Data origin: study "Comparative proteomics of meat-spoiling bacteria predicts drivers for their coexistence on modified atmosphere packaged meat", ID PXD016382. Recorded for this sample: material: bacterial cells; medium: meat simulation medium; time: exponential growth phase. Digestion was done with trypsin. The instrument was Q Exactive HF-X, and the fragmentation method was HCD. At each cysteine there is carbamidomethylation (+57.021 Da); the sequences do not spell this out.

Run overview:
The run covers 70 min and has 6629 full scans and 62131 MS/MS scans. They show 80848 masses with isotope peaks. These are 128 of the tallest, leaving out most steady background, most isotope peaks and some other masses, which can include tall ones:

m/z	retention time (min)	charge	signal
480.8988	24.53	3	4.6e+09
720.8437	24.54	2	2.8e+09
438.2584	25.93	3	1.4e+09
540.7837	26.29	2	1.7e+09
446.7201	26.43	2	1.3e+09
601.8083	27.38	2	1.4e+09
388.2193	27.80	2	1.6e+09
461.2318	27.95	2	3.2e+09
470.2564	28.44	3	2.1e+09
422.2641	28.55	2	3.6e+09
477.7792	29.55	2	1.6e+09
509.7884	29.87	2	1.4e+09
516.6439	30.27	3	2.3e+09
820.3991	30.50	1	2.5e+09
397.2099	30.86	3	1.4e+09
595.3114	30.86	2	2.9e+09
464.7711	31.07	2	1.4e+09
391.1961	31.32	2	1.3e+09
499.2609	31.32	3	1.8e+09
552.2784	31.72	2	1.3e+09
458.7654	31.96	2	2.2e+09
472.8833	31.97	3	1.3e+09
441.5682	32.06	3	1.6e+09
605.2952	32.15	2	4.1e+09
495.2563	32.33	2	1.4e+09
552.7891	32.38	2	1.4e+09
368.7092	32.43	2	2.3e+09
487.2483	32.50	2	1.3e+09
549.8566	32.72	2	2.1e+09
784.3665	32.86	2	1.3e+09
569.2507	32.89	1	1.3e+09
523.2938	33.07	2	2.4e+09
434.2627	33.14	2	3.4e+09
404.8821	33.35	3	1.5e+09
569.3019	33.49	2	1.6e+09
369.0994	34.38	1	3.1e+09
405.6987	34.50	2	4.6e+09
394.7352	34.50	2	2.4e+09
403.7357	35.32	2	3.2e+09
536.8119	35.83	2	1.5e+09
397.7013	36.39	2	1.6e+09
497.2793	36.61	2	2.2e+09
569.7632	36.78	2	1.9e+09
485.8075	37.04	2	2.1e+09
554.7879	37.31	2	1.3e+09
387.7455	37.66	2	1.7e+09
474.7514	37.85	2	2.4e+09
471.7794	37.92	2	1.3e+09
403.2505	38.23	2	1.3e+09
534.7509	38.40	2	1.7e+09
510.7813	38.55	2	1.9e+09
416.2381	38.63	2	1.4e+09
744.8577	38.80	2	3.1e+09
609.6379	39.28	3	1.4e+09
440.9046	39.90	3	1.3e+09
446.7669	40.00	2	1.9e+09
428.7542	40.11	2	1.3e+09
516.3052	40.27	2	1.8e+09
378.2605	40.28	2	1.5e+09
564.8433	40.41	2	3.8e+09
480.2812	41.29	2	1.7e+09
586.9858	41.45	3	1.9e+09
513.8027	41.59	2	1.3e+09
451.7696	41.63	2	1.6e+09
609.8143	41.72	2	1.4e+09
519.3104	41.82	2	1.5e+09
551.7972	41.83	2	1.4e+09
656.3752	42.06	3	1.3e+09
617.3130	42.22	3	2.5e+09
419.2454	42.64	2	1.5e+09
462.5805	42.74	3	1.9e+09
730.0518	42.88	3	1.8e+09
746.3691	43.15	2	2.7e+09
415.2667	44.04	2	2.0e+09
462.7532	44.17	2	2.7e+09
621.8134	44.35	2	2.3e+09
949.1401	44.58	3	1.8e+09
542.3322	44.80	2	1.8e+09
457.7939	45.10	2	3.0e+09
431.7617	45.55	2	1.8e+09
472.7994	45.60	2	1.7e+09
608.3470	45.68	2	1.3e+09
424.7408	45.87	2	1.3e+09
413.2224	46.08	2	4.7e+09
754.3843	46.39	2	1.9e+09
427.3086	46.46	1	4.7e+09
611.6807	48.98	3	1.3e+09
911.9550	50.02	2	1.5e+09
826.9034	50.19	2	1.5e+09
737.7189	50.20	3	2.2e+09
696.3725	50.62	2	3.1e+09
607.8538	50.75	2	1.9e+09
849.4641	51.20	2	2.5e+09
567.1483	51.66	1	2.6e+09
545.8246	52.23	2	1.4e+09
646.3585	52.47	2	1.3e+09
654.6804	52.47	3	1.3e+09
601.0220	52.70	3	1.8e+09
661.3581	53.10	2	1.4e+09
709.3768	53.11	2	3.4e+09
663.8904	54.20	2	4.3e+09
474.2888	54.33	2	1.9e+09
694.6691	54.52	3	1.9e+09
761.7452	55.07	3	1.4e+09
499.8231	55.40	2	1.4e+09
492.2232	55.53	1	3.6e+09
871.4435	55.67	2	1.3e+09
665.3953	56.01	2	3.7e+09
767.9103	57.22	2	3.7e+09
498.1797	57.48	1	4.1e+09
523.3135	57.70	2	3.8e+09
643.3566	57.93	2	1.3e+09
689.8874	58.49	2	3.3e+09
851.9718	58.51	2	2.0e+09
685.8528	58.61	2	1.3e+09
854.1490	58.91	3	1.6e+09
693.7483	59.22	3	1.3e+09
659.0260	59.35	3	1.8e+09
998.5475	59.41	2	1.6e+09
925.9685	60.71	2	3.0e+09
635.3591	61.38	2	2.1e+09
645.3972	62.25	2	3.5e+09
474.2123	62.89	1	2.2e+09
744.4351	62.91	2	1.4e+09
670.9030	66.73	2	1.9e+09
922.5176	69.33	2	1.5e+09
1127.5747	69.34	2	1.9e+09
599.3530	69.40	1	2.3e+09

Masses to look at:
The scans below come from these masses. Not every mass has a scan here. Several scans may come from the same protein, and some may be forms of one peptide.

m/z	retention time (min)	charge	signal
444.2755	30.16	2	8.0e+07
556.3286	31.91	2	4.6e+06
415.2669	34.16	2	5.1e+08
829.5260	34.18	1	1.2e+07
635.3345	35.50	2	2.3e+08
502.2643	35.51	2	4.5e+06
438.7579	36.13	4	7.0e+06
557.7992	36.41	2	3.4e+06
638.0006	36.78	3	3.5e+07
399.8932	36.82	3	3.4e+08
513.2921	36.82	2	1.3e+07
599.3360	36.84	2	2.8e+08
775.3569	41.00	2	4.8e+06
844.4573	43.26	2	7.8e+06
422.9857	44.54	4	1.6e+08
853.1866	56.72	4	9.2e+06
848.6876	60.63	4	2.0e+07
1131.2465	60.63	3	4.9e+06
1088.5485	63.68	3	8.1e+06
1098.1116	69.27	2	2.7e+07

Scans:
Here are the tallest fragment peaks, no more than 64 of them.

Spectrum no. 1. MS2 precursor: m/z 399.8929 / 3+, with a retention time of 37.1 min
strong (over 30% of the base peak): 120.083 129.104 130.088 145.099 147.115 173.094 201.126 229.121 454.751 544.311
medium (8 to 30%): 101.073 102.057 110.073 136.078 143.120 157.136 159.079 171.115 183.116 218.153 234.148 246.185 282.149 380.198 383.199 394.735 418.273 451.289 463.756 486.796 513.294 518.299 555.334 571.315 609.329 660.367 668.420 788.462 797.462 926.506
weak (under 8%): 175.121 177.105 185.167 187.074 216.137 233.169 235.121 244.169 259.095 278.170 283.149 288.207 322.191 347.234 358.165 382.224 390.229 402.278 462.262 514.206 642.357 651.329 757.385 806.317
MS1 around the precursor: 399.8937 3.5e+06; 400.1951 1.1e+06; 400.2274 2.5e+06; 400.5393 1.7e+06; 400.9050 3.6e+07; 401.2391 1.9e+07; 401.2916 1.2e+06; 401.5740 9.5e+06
Top candidate: TAVEELHAISK
Chance of being right: 99%
Also possible: none
What each peak is:
- 147.12: y1
- 234.15: y2
- 347.23: y3
- 418.27: y4
- 555.33: y5
- 278.17: y5^2
- 668.42: y6
- 797.46: y7
- 926.51: y8
- 463.76: y8^2
- 513.29: y9^2
- 173.09: b2
- 129.10: y1-H2O
- 130.09: y1-NH3
- 216.14: y2-H2O
- 201.13: y4-NH3^2
- 390.23: y7-H2O^2
- 454.75: y8-H2O^2
- 383.20: b4-H2O
- 145.10: a2
- 244.17: a3
- 143.12: internal AV-CO
- 171.12: internal AV
- 229.12: internal VE
- 259.10: internal EE
- 322.19: internal LHA
- 358.17: internal VEE
- 380.20: internal ELH
- 102.06: imm E
- 110.07: imm H

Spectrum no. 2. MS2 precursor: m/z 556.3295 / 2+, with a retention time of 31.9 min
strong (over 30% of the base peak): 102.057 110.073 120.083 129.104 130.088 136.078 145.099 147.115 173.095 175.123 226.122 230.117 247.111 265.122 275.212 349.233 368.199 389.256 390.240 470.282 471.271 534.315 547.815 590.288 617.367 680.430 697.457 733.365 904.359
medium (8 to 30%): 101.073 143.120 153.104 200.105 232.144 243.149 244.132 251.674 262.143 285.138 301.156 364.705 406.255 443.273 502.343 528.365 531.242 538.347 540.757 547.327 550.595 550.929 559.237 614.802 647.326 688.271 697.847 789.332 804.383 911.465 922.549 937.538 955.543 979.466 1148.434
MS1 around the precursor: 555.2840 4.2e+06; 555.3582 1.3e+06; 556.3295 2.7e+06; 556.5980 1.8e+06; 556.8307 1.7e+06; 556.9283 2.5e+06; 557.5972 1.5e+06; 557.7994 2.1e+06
Top candidate: TAGANPVGIRR
Chance of being right: 99%
Also possible: none
What each peak is:
- 175.12: y1
- 697.46: y6
- 349.23: y6^2
- 406.26: y7^2
- 470.28: y9^2
- 173.10: b2
- 230.12: b3
- 301.16: b4
- 937.54: b10
- 680.43: y6-NH3
- 145.10: a2
- 547.33: p-H2O^2
- 547.82: p-NH3^2

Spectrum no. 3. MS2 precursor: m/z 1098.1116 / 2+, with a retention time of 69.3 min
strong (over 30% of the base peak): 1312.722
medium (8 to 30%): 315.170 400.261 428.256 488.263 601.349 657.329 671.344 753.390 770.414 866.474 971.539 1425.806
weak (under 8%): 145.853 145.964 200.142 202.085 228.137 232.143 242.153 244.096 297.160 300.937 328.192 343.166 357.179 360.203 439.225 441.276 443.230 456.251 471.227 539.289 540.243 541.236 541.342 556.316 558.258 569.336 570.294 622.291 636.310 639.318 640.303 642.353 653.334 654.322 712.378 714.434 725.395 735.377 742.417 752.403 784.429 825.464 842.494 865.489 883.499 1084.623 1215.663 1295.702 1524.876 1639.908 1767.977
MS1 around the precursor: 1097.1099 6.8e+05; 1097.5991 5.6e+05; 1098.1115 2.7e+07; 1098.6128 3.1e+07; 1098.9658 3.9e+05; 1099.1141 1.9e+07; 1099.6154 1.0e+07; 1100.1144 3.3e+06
Top candidate: ISNIQDVLPMLEQIIQQGR
Chance of being right: 99%
Also possible: none
What each peak is:
- 232.14: y2
- 360.20: y3
- 488.26: y4
- 601.35: y5
- 714.43: y6
- 842.49: y7
- 971.54: y8
- 1084.62: y9
- 1215.66: y10
- 1312.72: y11
- 1425.81: y12
- 1524.88: y13
- 1639.91: y14
- 1767.98: y15
- 315.17: b3
- 428.26: b4
- 556.32: b5
- 671.34: b6
- 770.41: b7
- 883.50: b8
- 825.46: y7-NH3
- 1295.70: y11-NH3
- 297.16: b3-H2O
- 539.29: b5-NH3
- 653.33: b6-H2O
- 654.32: b6-NH3
- 752.40: b7-H2O
- 753.39: b7-NH3
- 865.49: b8-H2O
- 866.47: b8-NH3
- 400.26: a4
- 742.42: a7
- 200.14: internal NI-CO
- 202.09: internal SN
- 228.14: internal NI
- 242.15: internal IQ
- 244.10: internal QD
- 328.19: internal DVL
- 343.17: internal QDV
- 357.18: internal IQD
- 443.23: internal SNIQ
- 456.25: internal IQDV
- 471.23: internal NIQD
- 712.38: internal PMLEQI

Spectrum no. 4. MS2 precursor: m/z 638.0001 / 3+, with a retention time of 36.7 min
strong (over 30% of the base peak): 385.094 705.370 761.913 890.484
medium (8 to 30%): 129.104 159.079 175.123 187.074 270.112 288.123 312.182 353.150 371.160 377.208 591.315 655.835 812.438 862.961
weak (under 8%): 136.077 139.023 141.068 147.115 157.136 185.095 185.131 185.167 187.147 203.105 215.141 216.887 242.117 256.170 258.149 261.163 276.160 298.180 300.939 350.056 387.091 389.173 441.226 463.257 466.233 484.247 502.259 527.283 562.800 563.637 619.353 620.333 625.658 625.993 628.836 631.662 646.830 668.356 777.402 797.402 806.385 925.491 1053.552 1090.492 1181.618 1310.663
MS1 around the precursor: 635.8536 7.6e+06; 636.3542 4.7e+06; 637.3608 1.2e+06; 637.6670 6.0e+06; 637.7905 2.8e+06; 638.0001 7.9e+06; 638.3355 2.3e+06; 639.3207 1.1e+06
Top candidate: DATTIVEGAGAKENIEHR as its M+1 isotope
Chance of being right: 99%
Also possible: none
What each peak is:
- 175.12: y1
- 312.18: y2
- 441.23: y3
- 668.36: y5
- 797.40: y6
- 925.49: y7
- 463.26: y7^2
- 1053.55: y9
- 527.28: y9^2
- 562.80: y10^2
- 1181.62: y11
- 591.32: y11^2
- 1310.66: y12
- 655.84: y12^2
- 705.37: y13^2
- 761.91: y14^2
- 812.44: y15^2
- 862.96: y16^2
- 187.07: b2
- 288.12: b3
- 389.17: b4
- 502.26: b5
- 646.83: y12-H2O^2
- 270.11: b3-H2O
- 371.16: b4-H2O
- 484.25: b5-H2O
- 159.08: a2
- 631.66: p-H2O^3
- 185.10: internal TT-H2O
- 187.15: internal TI-CO
- 203.11: internal TT
- 215.14: internal TI
- 258.15: internal KE

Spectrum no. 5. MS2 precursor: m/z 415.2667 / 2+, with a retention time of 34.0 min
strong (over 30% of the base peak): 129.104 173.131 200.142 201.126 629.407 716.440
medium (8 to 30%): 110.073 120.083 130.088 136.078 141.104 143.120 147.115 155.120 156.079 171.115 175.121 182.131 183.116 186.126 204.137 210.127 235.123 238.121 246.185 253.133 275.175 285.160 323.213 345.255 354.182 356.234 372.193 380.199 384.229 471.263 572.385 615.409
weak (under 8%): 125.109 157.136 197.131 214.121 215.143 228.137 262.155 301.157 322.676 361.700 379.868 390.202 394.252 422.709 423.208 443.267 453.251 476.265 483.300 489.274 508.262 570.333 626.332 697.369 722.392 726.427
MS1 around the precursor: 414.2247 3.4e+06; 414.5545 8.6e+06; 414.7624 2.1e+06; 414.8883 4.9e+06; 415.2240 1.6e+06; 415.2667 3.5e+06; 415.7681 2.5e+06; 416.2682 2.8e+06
Top candidate: LSGGVAVVK
Chance of being right: 99%
Also possible: none
What each peak is:
- 147.12: y1
- 246.19: y2
- 345.26: y3
- 572.39: y6
- 629.41: y7
- 716.44: y8
- 201.13: b2
- 129.10: y1-H2O
- 130.09: y1-NH3
- 183.12: b2-H2O
- 173.13: a2
- 214.12: internal GGV
- 301.16: internal SGGV
Probably co-isolated: NIGIM(ox)AHVDAGK (3+), giving y2 204.14, b2 228.14, y3 275.18, b3 285.16, y4 390.20, y5 489.27, y6 626.33, y7 697.37

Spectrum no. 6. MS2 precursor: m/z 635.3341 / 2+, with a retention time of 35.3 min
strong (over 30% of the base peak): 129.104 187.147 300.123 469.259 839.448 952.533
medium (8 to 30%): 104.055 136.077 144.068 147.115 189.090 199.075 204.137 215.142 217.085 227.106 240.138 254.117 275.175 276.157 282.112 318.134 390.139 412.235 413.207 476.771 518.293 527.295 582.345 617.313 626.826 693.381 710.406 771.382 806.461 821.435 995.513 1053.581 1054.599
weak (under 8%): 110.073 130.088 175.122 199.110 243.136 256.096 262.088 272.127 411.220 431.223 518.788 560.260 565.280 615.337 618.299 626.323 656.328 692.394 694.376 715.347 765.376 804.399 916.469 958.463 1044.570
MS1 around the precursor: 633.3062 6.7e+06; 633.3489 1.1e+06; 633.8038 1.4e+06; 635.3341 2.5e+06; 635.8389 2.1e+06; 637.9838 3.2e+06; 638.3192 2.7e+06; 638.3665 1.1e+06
Top candidate: DTTIEQLGHAGK
Chance of being right: 99%
Also possible: none
What each peak is:
- 147.12: y1
- 204.14: y2
- 275.18: y3
- 412.24: y4
- 469.26: y5
- 582.35: y6
- 710.41: y7
- 839.45: y8
- 952.53: y9
- 476.77: y9^2
- 1053.58: y10
- 527.30: y10^2
- 217.09: b2
- 318.13: b3
- 431.22: b4
- 560.26: b5
- 129.10: y1-H2O
- 130.09: y1-NH3
- 693.38: y7-NH3
- 821.44: y8-H2O
- 411.22: y8-H2O^2
- 518.29: y10-H2O^2
- 518.79: y10-NH3^2
- 199.08: b2-H2O
- 300.12: b3-H2O
- 413.21: b4-H2O
- 189.09: a2
- 626.32: p-H2O^2
- 626.83: p-NH3^2
- 187.15: internal TI-CO
- 215.14: internal TI
- 243.14: internal IE
- 110.07: imm H

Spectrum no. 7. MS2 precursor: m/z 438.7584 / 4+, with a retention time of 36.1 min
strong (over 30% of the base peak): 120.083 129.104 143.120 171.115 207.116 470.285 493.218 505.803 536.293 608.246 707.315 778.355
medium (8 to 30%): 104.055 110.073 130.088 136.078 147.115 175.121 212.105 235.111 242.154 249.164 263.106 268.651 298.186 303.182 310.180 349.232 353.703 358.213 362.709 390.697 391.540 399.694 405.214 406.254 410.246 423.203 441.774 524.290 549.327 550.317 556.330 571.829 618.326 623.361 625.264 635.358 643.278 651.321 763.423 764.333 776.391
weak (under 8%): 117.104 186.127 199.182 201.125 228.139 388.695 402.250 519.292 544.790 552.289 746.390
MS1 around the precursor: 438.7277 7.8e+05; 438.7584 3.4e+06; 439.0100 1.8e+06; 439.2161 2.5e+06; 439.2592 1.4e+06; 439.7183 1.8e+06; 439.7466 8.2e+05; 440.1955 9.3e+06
Against scan 2, this peptide measures about 640.36 Da heavier. Shared peaks include that scan's y1, y6^2, y7^2 and y9^2.
Top candidate: EGLKNVTAGANPVGIRR
Chance of being right: 90%
Also possible: none
What each peak is:
- 175.12: y1
- 349.23: y6^2
- 406.25: y7^2
- 441.77: y8^2
- 470.29: y9^2
- 505.80: y10^2
- 556.33: y11^2
- 410.25: b4-H2O
- 524.29: b5-H2O
- 623.36: b6-H2O
- 362.71: b7-H2O^2

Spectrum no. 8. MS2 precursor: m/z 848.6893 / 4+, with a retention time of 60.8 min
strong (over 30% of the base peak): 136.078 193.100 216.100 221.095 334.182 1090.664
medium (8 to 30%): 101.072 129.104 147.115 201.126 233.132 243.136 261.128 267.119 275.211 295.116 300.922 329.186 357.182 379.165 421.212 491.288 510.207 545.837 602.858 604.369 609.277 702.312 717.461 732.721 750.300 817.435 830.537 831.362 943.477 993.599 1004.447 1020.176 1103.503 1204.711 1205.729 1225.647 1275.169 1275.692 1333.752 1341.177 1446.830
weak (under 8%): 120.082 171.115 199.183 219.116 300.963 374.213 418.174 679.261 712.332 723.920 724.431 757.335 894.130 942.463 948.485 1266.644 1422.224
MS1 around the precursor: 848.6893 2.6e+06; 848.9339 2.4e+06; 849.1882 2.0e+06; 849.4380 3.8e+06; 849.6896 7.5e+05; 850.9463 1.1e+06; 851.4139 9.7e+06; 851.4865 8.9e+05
Top candidate: GYLSQYMVTDNDKMEAVLENPYILITDKK
Chance of being right: 99%
Also possible: none
What each peak is:
- 147.12: y1
- 275.21: y2
- 491.29: y4
- 604.37: y5
- 717.46: y6
- 830.54: y7
- 993.60: y8
- 1090.66: y9
- 545.84: y9^2
- 1204.71: y10
- 602.86: y10^2
- 1333.75: y11
- 1446.83: y12
- 723.92: y12^2
- 1225.65: y21^2
- 817.44: y21^3
- 1275.17: y22^2
- 894.13: y23^3
- 1422.22: y24^2
- 948.49: y24^3
- 1020.18: y26^3
- 221.10: b2
- 334.18: b3
- 421.21: b4
- 712.33: b6
- 942.46: b8
- 129.10: y1-H2O
- 1266.64: y22-NH3^2
- 193.10: a2
- 171.12: internal AV
- 201.13: internal LS
- 216.10: internal SQ
- 233.13: internal PY-CO
- 243.14: internal LE
- 261.13: internal PY
- 267.12: internal YM-CO
- 295.12: internal YM
- 329.19: internal LSQ
- 357.18: internal LEN
- 374.21: internal PYI
- 379.17: internal SQY
- 510.21: internal SQYM
- 101.07: imm Q
- 136.08: imm Y

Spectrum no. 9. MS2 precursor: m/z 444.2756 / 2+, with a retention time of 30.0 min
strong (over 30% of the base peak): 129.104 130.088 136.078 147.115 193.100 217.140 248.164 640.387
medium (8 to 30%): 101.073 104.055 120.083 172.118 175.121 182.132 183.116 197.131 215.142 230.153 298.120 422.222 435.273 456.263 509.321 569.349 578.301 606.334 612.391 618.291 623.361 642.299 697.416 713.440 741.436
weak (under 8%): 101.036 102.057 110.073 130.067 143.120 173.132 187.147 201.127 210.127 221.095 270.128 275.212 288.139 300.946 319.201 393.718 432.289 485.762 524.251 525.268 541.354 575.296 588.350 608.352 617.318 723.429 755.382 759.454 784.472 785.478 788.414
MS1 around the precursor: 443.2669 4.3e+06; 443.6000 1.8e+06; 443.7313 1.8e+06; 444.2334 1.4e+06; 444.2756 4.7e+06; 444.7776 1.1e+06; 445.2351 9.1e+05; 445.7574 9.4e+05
Top candidate: RGIELATK
Chance of being right: 98%
Also possible: none
What each peak is:
- 147.12: y1
- 248.16: y2
- 319.20: y3
- 432.29: y4
- 456.26: b4
- 569.35: b5
- 640.39: b6
- 741.44: b7
- 129.10: y1-H2O
- 130.09: y1-NH3
- 230.15: y2-H2O
- 623.36: b6-NH3
- 723.43: b7-H2O
- 541.35: a5
- 612.39: a6
- 713.44: a7
- 435.27: p-H2O^2
- 102.06: imm E

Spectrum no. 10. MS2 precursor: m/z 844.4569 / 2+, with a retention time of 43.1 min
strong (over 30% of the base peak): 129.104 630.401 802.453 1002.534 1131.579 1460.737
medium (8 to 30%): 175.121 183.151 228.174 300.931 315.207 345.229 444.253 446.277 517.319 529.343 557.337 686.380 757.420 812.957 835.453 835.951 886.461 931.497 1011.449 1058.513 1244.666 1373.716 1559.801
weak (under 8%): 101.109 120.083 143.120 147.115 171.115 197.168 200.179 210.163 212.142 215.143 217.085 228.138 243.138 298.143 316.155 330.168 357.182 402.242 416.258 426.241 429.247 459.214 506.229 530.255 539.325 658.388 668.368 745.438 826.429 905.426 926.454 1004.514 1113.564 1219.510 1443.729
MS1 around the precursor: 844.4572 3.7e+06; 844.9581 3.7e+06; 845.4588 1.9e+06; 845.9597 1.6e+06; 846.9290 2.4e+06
Top candidate: KVSELEAEGDIATGIR
Chance of being right: 99%
Also possible: none
What each peak is:
- 175.12: y1
- 345.23: y3
- 446.28: y4
- 517.32: y5
- 630.40: y6
- 802.45: y8
- 931.50: y9
- 1002.53: y10
- 1131.58: y11
- 1244.67: y12
- 1373.72: y13
- 1460.74: y14
- 1559.80: y15
- 228.17: b2
- 315.21: b3
- 444.25: b4
- 557.34: b5
- 686.38: b6
- 757.42: b7
- 886.46: b8
- 1058.51: b10
- 429.25: y4-NH3
- 1113.56: y11-H2O
- 210.16: b2-H2O
- 426.24: b4-H2O
- 539.33: b5-H2O
- 668.37: b6-H2O
- 926.45: b9-NH3
- 101.11: a1
- 200.18: a2
- 416.26: a4
- 529.34: a5
- 658.39: a6
- 835.45: p-H2O^2
- 835.95: p-NH3^2
- 143.12: internal GI-CO
- 171.12: internal GI
- 215.14: internal EL-CO
- 217.09: internal SE
- 243.14: internal EL
- 298.14: internal VSE-H2O
- 316.16: internal VSE
- 330.17: internal SEL
- 357.18: internal GDIA
- 459.21: internal SELE

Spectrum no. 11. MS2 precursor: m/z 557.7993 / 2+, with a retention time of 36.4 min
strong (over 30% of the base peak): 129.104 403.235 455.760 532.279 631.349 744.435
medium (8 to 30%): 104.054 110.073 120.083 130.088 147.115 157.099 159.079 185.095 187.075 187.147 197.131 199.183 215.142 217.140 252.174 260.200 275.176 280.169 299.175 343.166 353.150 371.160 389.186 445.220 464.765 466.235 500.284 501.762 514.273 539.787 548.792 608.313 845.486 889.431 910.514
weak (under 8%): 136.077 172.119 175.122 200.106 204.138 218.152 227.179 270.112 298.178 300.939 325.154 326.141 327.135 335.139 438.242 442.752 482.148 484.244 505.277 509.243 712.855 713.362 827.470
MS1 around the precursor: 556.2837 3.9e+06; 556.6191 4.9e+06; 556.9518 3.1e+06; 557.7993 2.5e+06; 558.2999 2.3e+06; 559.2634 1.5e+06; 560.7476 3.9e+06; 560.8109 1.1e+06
Top candidate: DAT(-h2o)TIVEGAGAK
Chance of being right: 75%
Also possible: DATT(-h2o)IVEGAGAK - 15%
What each peak is for the first candidate:
- 147.12: y1
- 218.15: y2
- 275.18: y3
- 403.24: y5
- 532.28: y6
- 631.35: y7
- 744.44: y8
- 845.49: y9
- 464.77: y10^2
- 500.28: y11^2
- 187.08: b2
- 270.11: b3
- 371.16: b4
- 484.24: b5
- 129.10: y1-H2O
- 130.09: y1-NH3
- 514.27: y6-H2O
- 827.47: y9-H2O
- 910.51: y10-H2O
- 455.76: y10-H2O^2
- 353.15: b4-H2O
- 466.24: b5-H2O
- 159.08: a2
- 343.17: a4
- 548.79: p-H2O^2
- 157.10: internal T(-h2o)T-CO
- 185.10: internal T(-h2o)T
- 187.15: internal TI-CO
- 197.13: internal TI-H2O
- 200.11: internal AGA
- 215.14: internal TI
- 280.17: internal T(-h2o)TI-H2O
- 298.18: internal T(-h2o)TI

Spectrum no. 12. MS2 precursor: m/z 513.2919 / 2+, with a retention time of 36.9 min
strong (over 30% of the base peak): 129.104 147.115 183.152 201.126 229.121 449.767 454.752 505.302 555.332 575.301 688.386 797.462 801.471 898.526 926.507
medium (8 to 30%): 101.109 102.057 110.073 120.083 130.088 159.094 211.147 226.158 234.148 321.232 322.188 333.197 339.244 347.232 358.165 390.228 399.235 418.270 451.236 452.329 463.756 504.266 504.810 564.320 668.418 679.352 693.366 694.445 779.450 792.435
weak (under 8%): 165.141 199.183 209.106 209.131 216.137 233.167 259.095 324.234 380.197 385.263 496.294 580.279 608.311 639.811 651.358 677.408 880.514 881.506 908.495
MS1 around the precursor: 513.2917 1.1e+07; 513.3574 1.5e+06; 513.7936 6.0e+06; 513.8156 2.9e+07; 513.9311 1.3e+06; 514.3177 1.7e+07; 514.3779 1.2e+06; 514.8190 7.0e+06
Relative to scan 1, the neutral mass is about 172.09 Da lighter. The two peak together, so the shorter may have broken off the longer in the ion source. The peaks in common include scan 1's y2, y3, y4, y5, y6, y7, y8 and y8^2.
Top candidate: VEELHAISK
Chance of being right: 99%
Also possible: none
What each peak is:
- 147.12: y1
- 234.15: y2
- 347.23: y3
- 418.27: y4
- 555.33: y5
- 668.42: y6
- 797.46: y7
- 399.24: y7^2
- 926.51: y8
- 463.76: y8^2
- 229.12: b2
- 358.17: b3
- 608.31: b5
- 679.35: b6
- 792.44: b7
- 129.10: y1-H2O
- 130.09: y1-NH3
- 216.14: y2-H2O
- 779.45: y7-H2O
- 390.23: y7-H2O^2
- 908.50: y8-H2O
- 454.75: y8-H2O^2
- 201.13: a2
- 651.36: a6
- 209.11: internal HA
- 259.10: internal EE
- 380.20: internal ELH
- 451.24: internal ELHA
- 101.11: imm K
- 102.06: imm E
- 110.07: imm H

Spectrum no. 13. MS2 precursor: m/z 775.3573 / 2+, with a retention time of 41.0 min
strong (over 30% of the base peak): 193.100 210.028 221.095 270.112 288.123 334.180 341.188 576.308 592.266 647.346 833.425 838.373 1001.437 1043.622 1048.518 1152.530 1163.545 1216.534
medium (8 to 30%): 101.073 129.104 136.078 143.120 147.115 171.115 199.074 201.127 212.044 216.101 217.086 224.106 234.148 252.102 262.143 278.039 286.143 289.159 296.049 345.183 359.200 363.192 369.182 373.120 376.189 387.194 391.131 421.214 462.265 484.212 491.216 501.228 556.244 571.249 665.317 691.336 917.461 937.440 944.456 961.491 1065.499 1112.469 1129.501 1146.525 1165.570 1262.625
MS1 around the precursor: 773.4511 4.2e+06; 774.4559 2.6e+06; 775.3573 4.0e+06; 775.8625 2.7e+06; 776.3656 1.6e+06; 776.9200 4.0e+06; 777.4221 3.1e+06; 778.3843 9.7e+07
Relative to scan 8, this peptide measures about 1842.03 Da lighter. Shared peaks include that scan's b2, b3, b4 and y1.
Top candidate: GYLSQYM(ox)VTDNDK
Chance of being right: 99%
Also possible: none
What each peak is:
- 147.12: y1
- 262.14: y2
- 376.19: y3
- 491.22: y4
- 592.27: y5
- 691.34: y6
- 838.37: y7
- 1001.44: y8
- 501.23: y8^2
- 1129.50: y9
- 1216.53: y10
- 665.32: y11^2
- 221.10: b2
- 334.18: b3
- 421.21: b4
- 129.10: y1-H2O
- 937.44: y8-CH4SO
- 1065.50: y9-CH4SO
- 1112.47: y9-NH3
- 556.24: y9-H2O^2
- 1152.53: y10-CH4SO
- 193.10: a2
- 101.07: imm Q
- 136.08: imm Y

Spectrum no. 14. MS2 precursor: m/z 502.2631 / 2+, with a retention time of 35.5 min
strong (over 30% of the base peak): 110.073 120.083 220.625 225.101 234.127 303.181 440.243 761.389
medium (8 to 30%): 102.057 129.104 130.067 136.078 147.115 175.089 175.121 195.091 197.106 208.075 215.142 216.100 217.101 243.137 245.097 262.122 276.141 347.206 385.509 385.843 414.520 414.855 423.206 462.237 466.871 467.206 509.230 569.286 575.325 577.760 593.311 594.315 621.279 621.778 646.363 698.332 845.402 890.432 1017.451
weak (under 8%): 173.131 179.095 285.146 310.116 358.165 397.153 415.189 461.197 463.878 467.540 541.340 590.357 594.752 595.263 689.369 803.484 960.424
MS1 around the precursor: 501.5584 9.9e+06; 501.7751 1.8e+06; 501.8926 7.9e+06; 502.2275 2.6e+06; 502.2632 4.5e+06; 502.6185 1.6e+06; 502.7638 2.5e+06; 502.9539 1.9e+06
Top candidate: IEDALN(deam)ATR
Chance of being right: 99%
Also possible: none
What each peak is:
- 175.12: y1
- 347.21: y3
- 462.24: y4
- 575.33: y5
- 646.36: y6
- 761.39: y7
- 890.43: y8
- 243.14: b2
- 358.17: b3
- 215.14: a2
- 102.06: imm E

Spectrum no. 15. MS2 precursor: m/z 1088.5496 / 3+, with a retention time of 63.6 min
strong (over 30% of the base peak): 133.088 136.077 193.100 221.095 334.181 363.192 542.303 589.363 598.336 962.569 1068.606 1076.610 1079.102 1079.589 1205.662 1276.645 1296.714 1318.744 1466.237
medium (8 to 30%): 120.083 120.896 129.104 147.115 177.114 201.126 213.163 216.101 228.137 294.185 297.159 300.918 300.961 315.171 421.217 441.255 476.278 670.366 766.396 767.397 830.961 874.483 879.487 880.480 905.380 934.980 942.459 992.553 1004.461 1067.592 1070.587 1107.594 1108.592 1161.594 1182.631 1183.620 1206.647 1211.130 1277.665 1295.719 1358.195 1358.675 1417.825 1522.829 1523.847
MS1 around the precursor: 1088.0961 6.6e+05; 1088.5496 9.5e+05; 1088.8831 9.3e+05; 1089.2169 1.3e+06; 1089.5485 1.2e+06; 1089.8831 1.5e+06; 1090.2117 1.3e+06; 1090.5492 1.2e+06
Against scan 8, the neutral mass is about 128.10 Da lighter. Shared peaks include that scan's b2, b3, b4, b8 and y1. Moved by the same mass: scan 8's y4 to 363.19 (y3 here), y5 to 476.28 (y4 here), y6 to 589.36 (y5 here), y9 to 962.57 (y8 here), y10 to 1076.61 (y9 here).
Top candidate: GYLSQYMVTDNDKMEAVLENPYILITDK
Chance of being right: 90%
Also possible: none
What each peak is:
- 147.12: y1
- 363.19: y3
- 476.28: y4
- 589.36: y5
- 962.57: y8
- 1076.61: y9
- 1205.66: y10
- 1318.74: y11
- 1161.59: y20^2
- 1211.13: y21^2
- 1276.65: y22^2
- 1358.20: y23^2
- 221.10: b2
- 334.18: b3
- 421.22: b4
- 942.46: b8
- 129.10: y1-H2O
- 193.10: a2
- 136.08: imm Y

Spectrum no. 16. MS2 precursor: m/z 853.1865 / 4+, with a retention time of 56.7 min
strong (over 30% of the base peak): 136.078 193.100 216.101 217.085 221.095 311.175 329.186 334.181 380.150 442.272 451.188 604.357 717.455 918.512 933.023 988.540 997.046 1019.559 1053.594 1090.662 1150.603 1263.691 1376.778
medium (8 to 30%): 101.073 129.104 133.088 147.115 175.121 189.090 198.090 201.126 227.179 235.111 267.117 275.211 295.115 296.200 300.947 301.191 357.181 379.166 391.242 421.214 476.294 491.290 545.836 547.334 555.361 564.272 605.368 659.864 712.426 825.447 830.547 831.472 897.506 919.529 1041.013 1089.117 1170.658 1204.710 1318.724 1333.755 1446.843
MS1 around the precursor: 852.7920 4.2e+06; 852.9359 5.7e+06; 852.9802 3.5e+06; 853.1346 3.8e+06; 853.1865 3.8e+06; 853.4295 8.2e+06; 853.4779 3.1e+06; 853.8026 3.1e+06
Top candidate: GYLSQYM(ox)VTDNDKMEAVLENPYILITDKK as its M+2 isotope
Chance of being right: 50%
Also possible: GYLSQYMVTDNDKM(ox)EAVLENPYILITDKK as its M+2 isotope - 30%
What each peak is for the first candidate:
- 147.12: y1
- 275.21: y2
- 491.29: y4
- 717.46: y6
- 830.55: y7
- 1090.66: y9
- 545.84: y9^2
- 1204.71: y10
- 1333.76: y11
- 1446.84: y12
- 221.10: b2
- 334.18: b3
- 421.21: b4
- 129.10: y1-H2O
- 193.10: a2
- 311.18: internal LSQ-H2O
- 329.19: internal LSQ
- 357.18: internal LEN
- 379.17: internal SQY
- 101.07: imm Q
- 136.08: imm Y

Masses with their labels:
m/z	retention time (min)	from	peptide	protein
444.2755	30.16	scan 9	RGIELATK	groL
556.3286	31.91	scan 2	TAGANPVGIRR	groL
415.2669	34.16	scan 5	LSGGVAVVK	groL
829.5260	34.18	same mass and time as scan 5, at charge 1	LSGGVAVVK	groL
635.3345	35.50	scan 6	DTTIEQLGHAGK	groL
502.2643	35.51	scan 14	IEDALN(deam)ATR	groL
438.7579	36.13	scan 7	EGLKNVTAGANPVGIRR	groL
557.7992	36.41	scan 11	DAT(-h2o)TIVEGAGAK (site uncertain)	groL
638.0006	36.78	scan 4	DATTIVEGAGAKENIEHR as its M+1 isotope	groL
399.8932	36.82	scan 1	TAVEELHAISK	groL
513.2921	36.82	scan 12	VEELHAISK	groL
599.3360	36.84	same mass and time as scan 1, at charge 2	TAVEELHAISK	groL
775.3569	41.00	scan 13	GYLSQYM(ox)VTDNDK	groL
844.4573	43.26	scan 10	KVSELEAEGDIATGIR	groL
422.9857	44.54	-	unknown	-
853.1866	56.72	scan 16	GYLSQYM(ox)VTDNDKMEAVLENPYILITDKK as its M+2 isotope (site uncertain)	groL
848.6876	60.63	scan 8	GYLSQYMVTDNDKMEAVLENPYILITDKK	groL
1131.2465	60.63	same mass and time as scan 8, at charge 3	GYLSQYMVTDNDKMEAVLENPYILITDKK	groL
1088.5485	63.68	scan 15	GYLSQYMVTDNDKMEAVLENPYILITDK	groL
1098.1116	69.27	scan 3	ISNIQDVLPMLEQIIQQGR	groL

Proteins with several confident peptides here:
- Scans 1, 2, 3, 4, 5, 6, 7, 8, 9, 10, 11, 12, 13, 14, 15 and 16: 15 peptides of Chaperonin GroEL (groL, A0AAW9JW03). These scans cover residues 101-135, 196-243, 309-320, 326-343, 370-378, 394-402 and 423-438 of its 543 residues.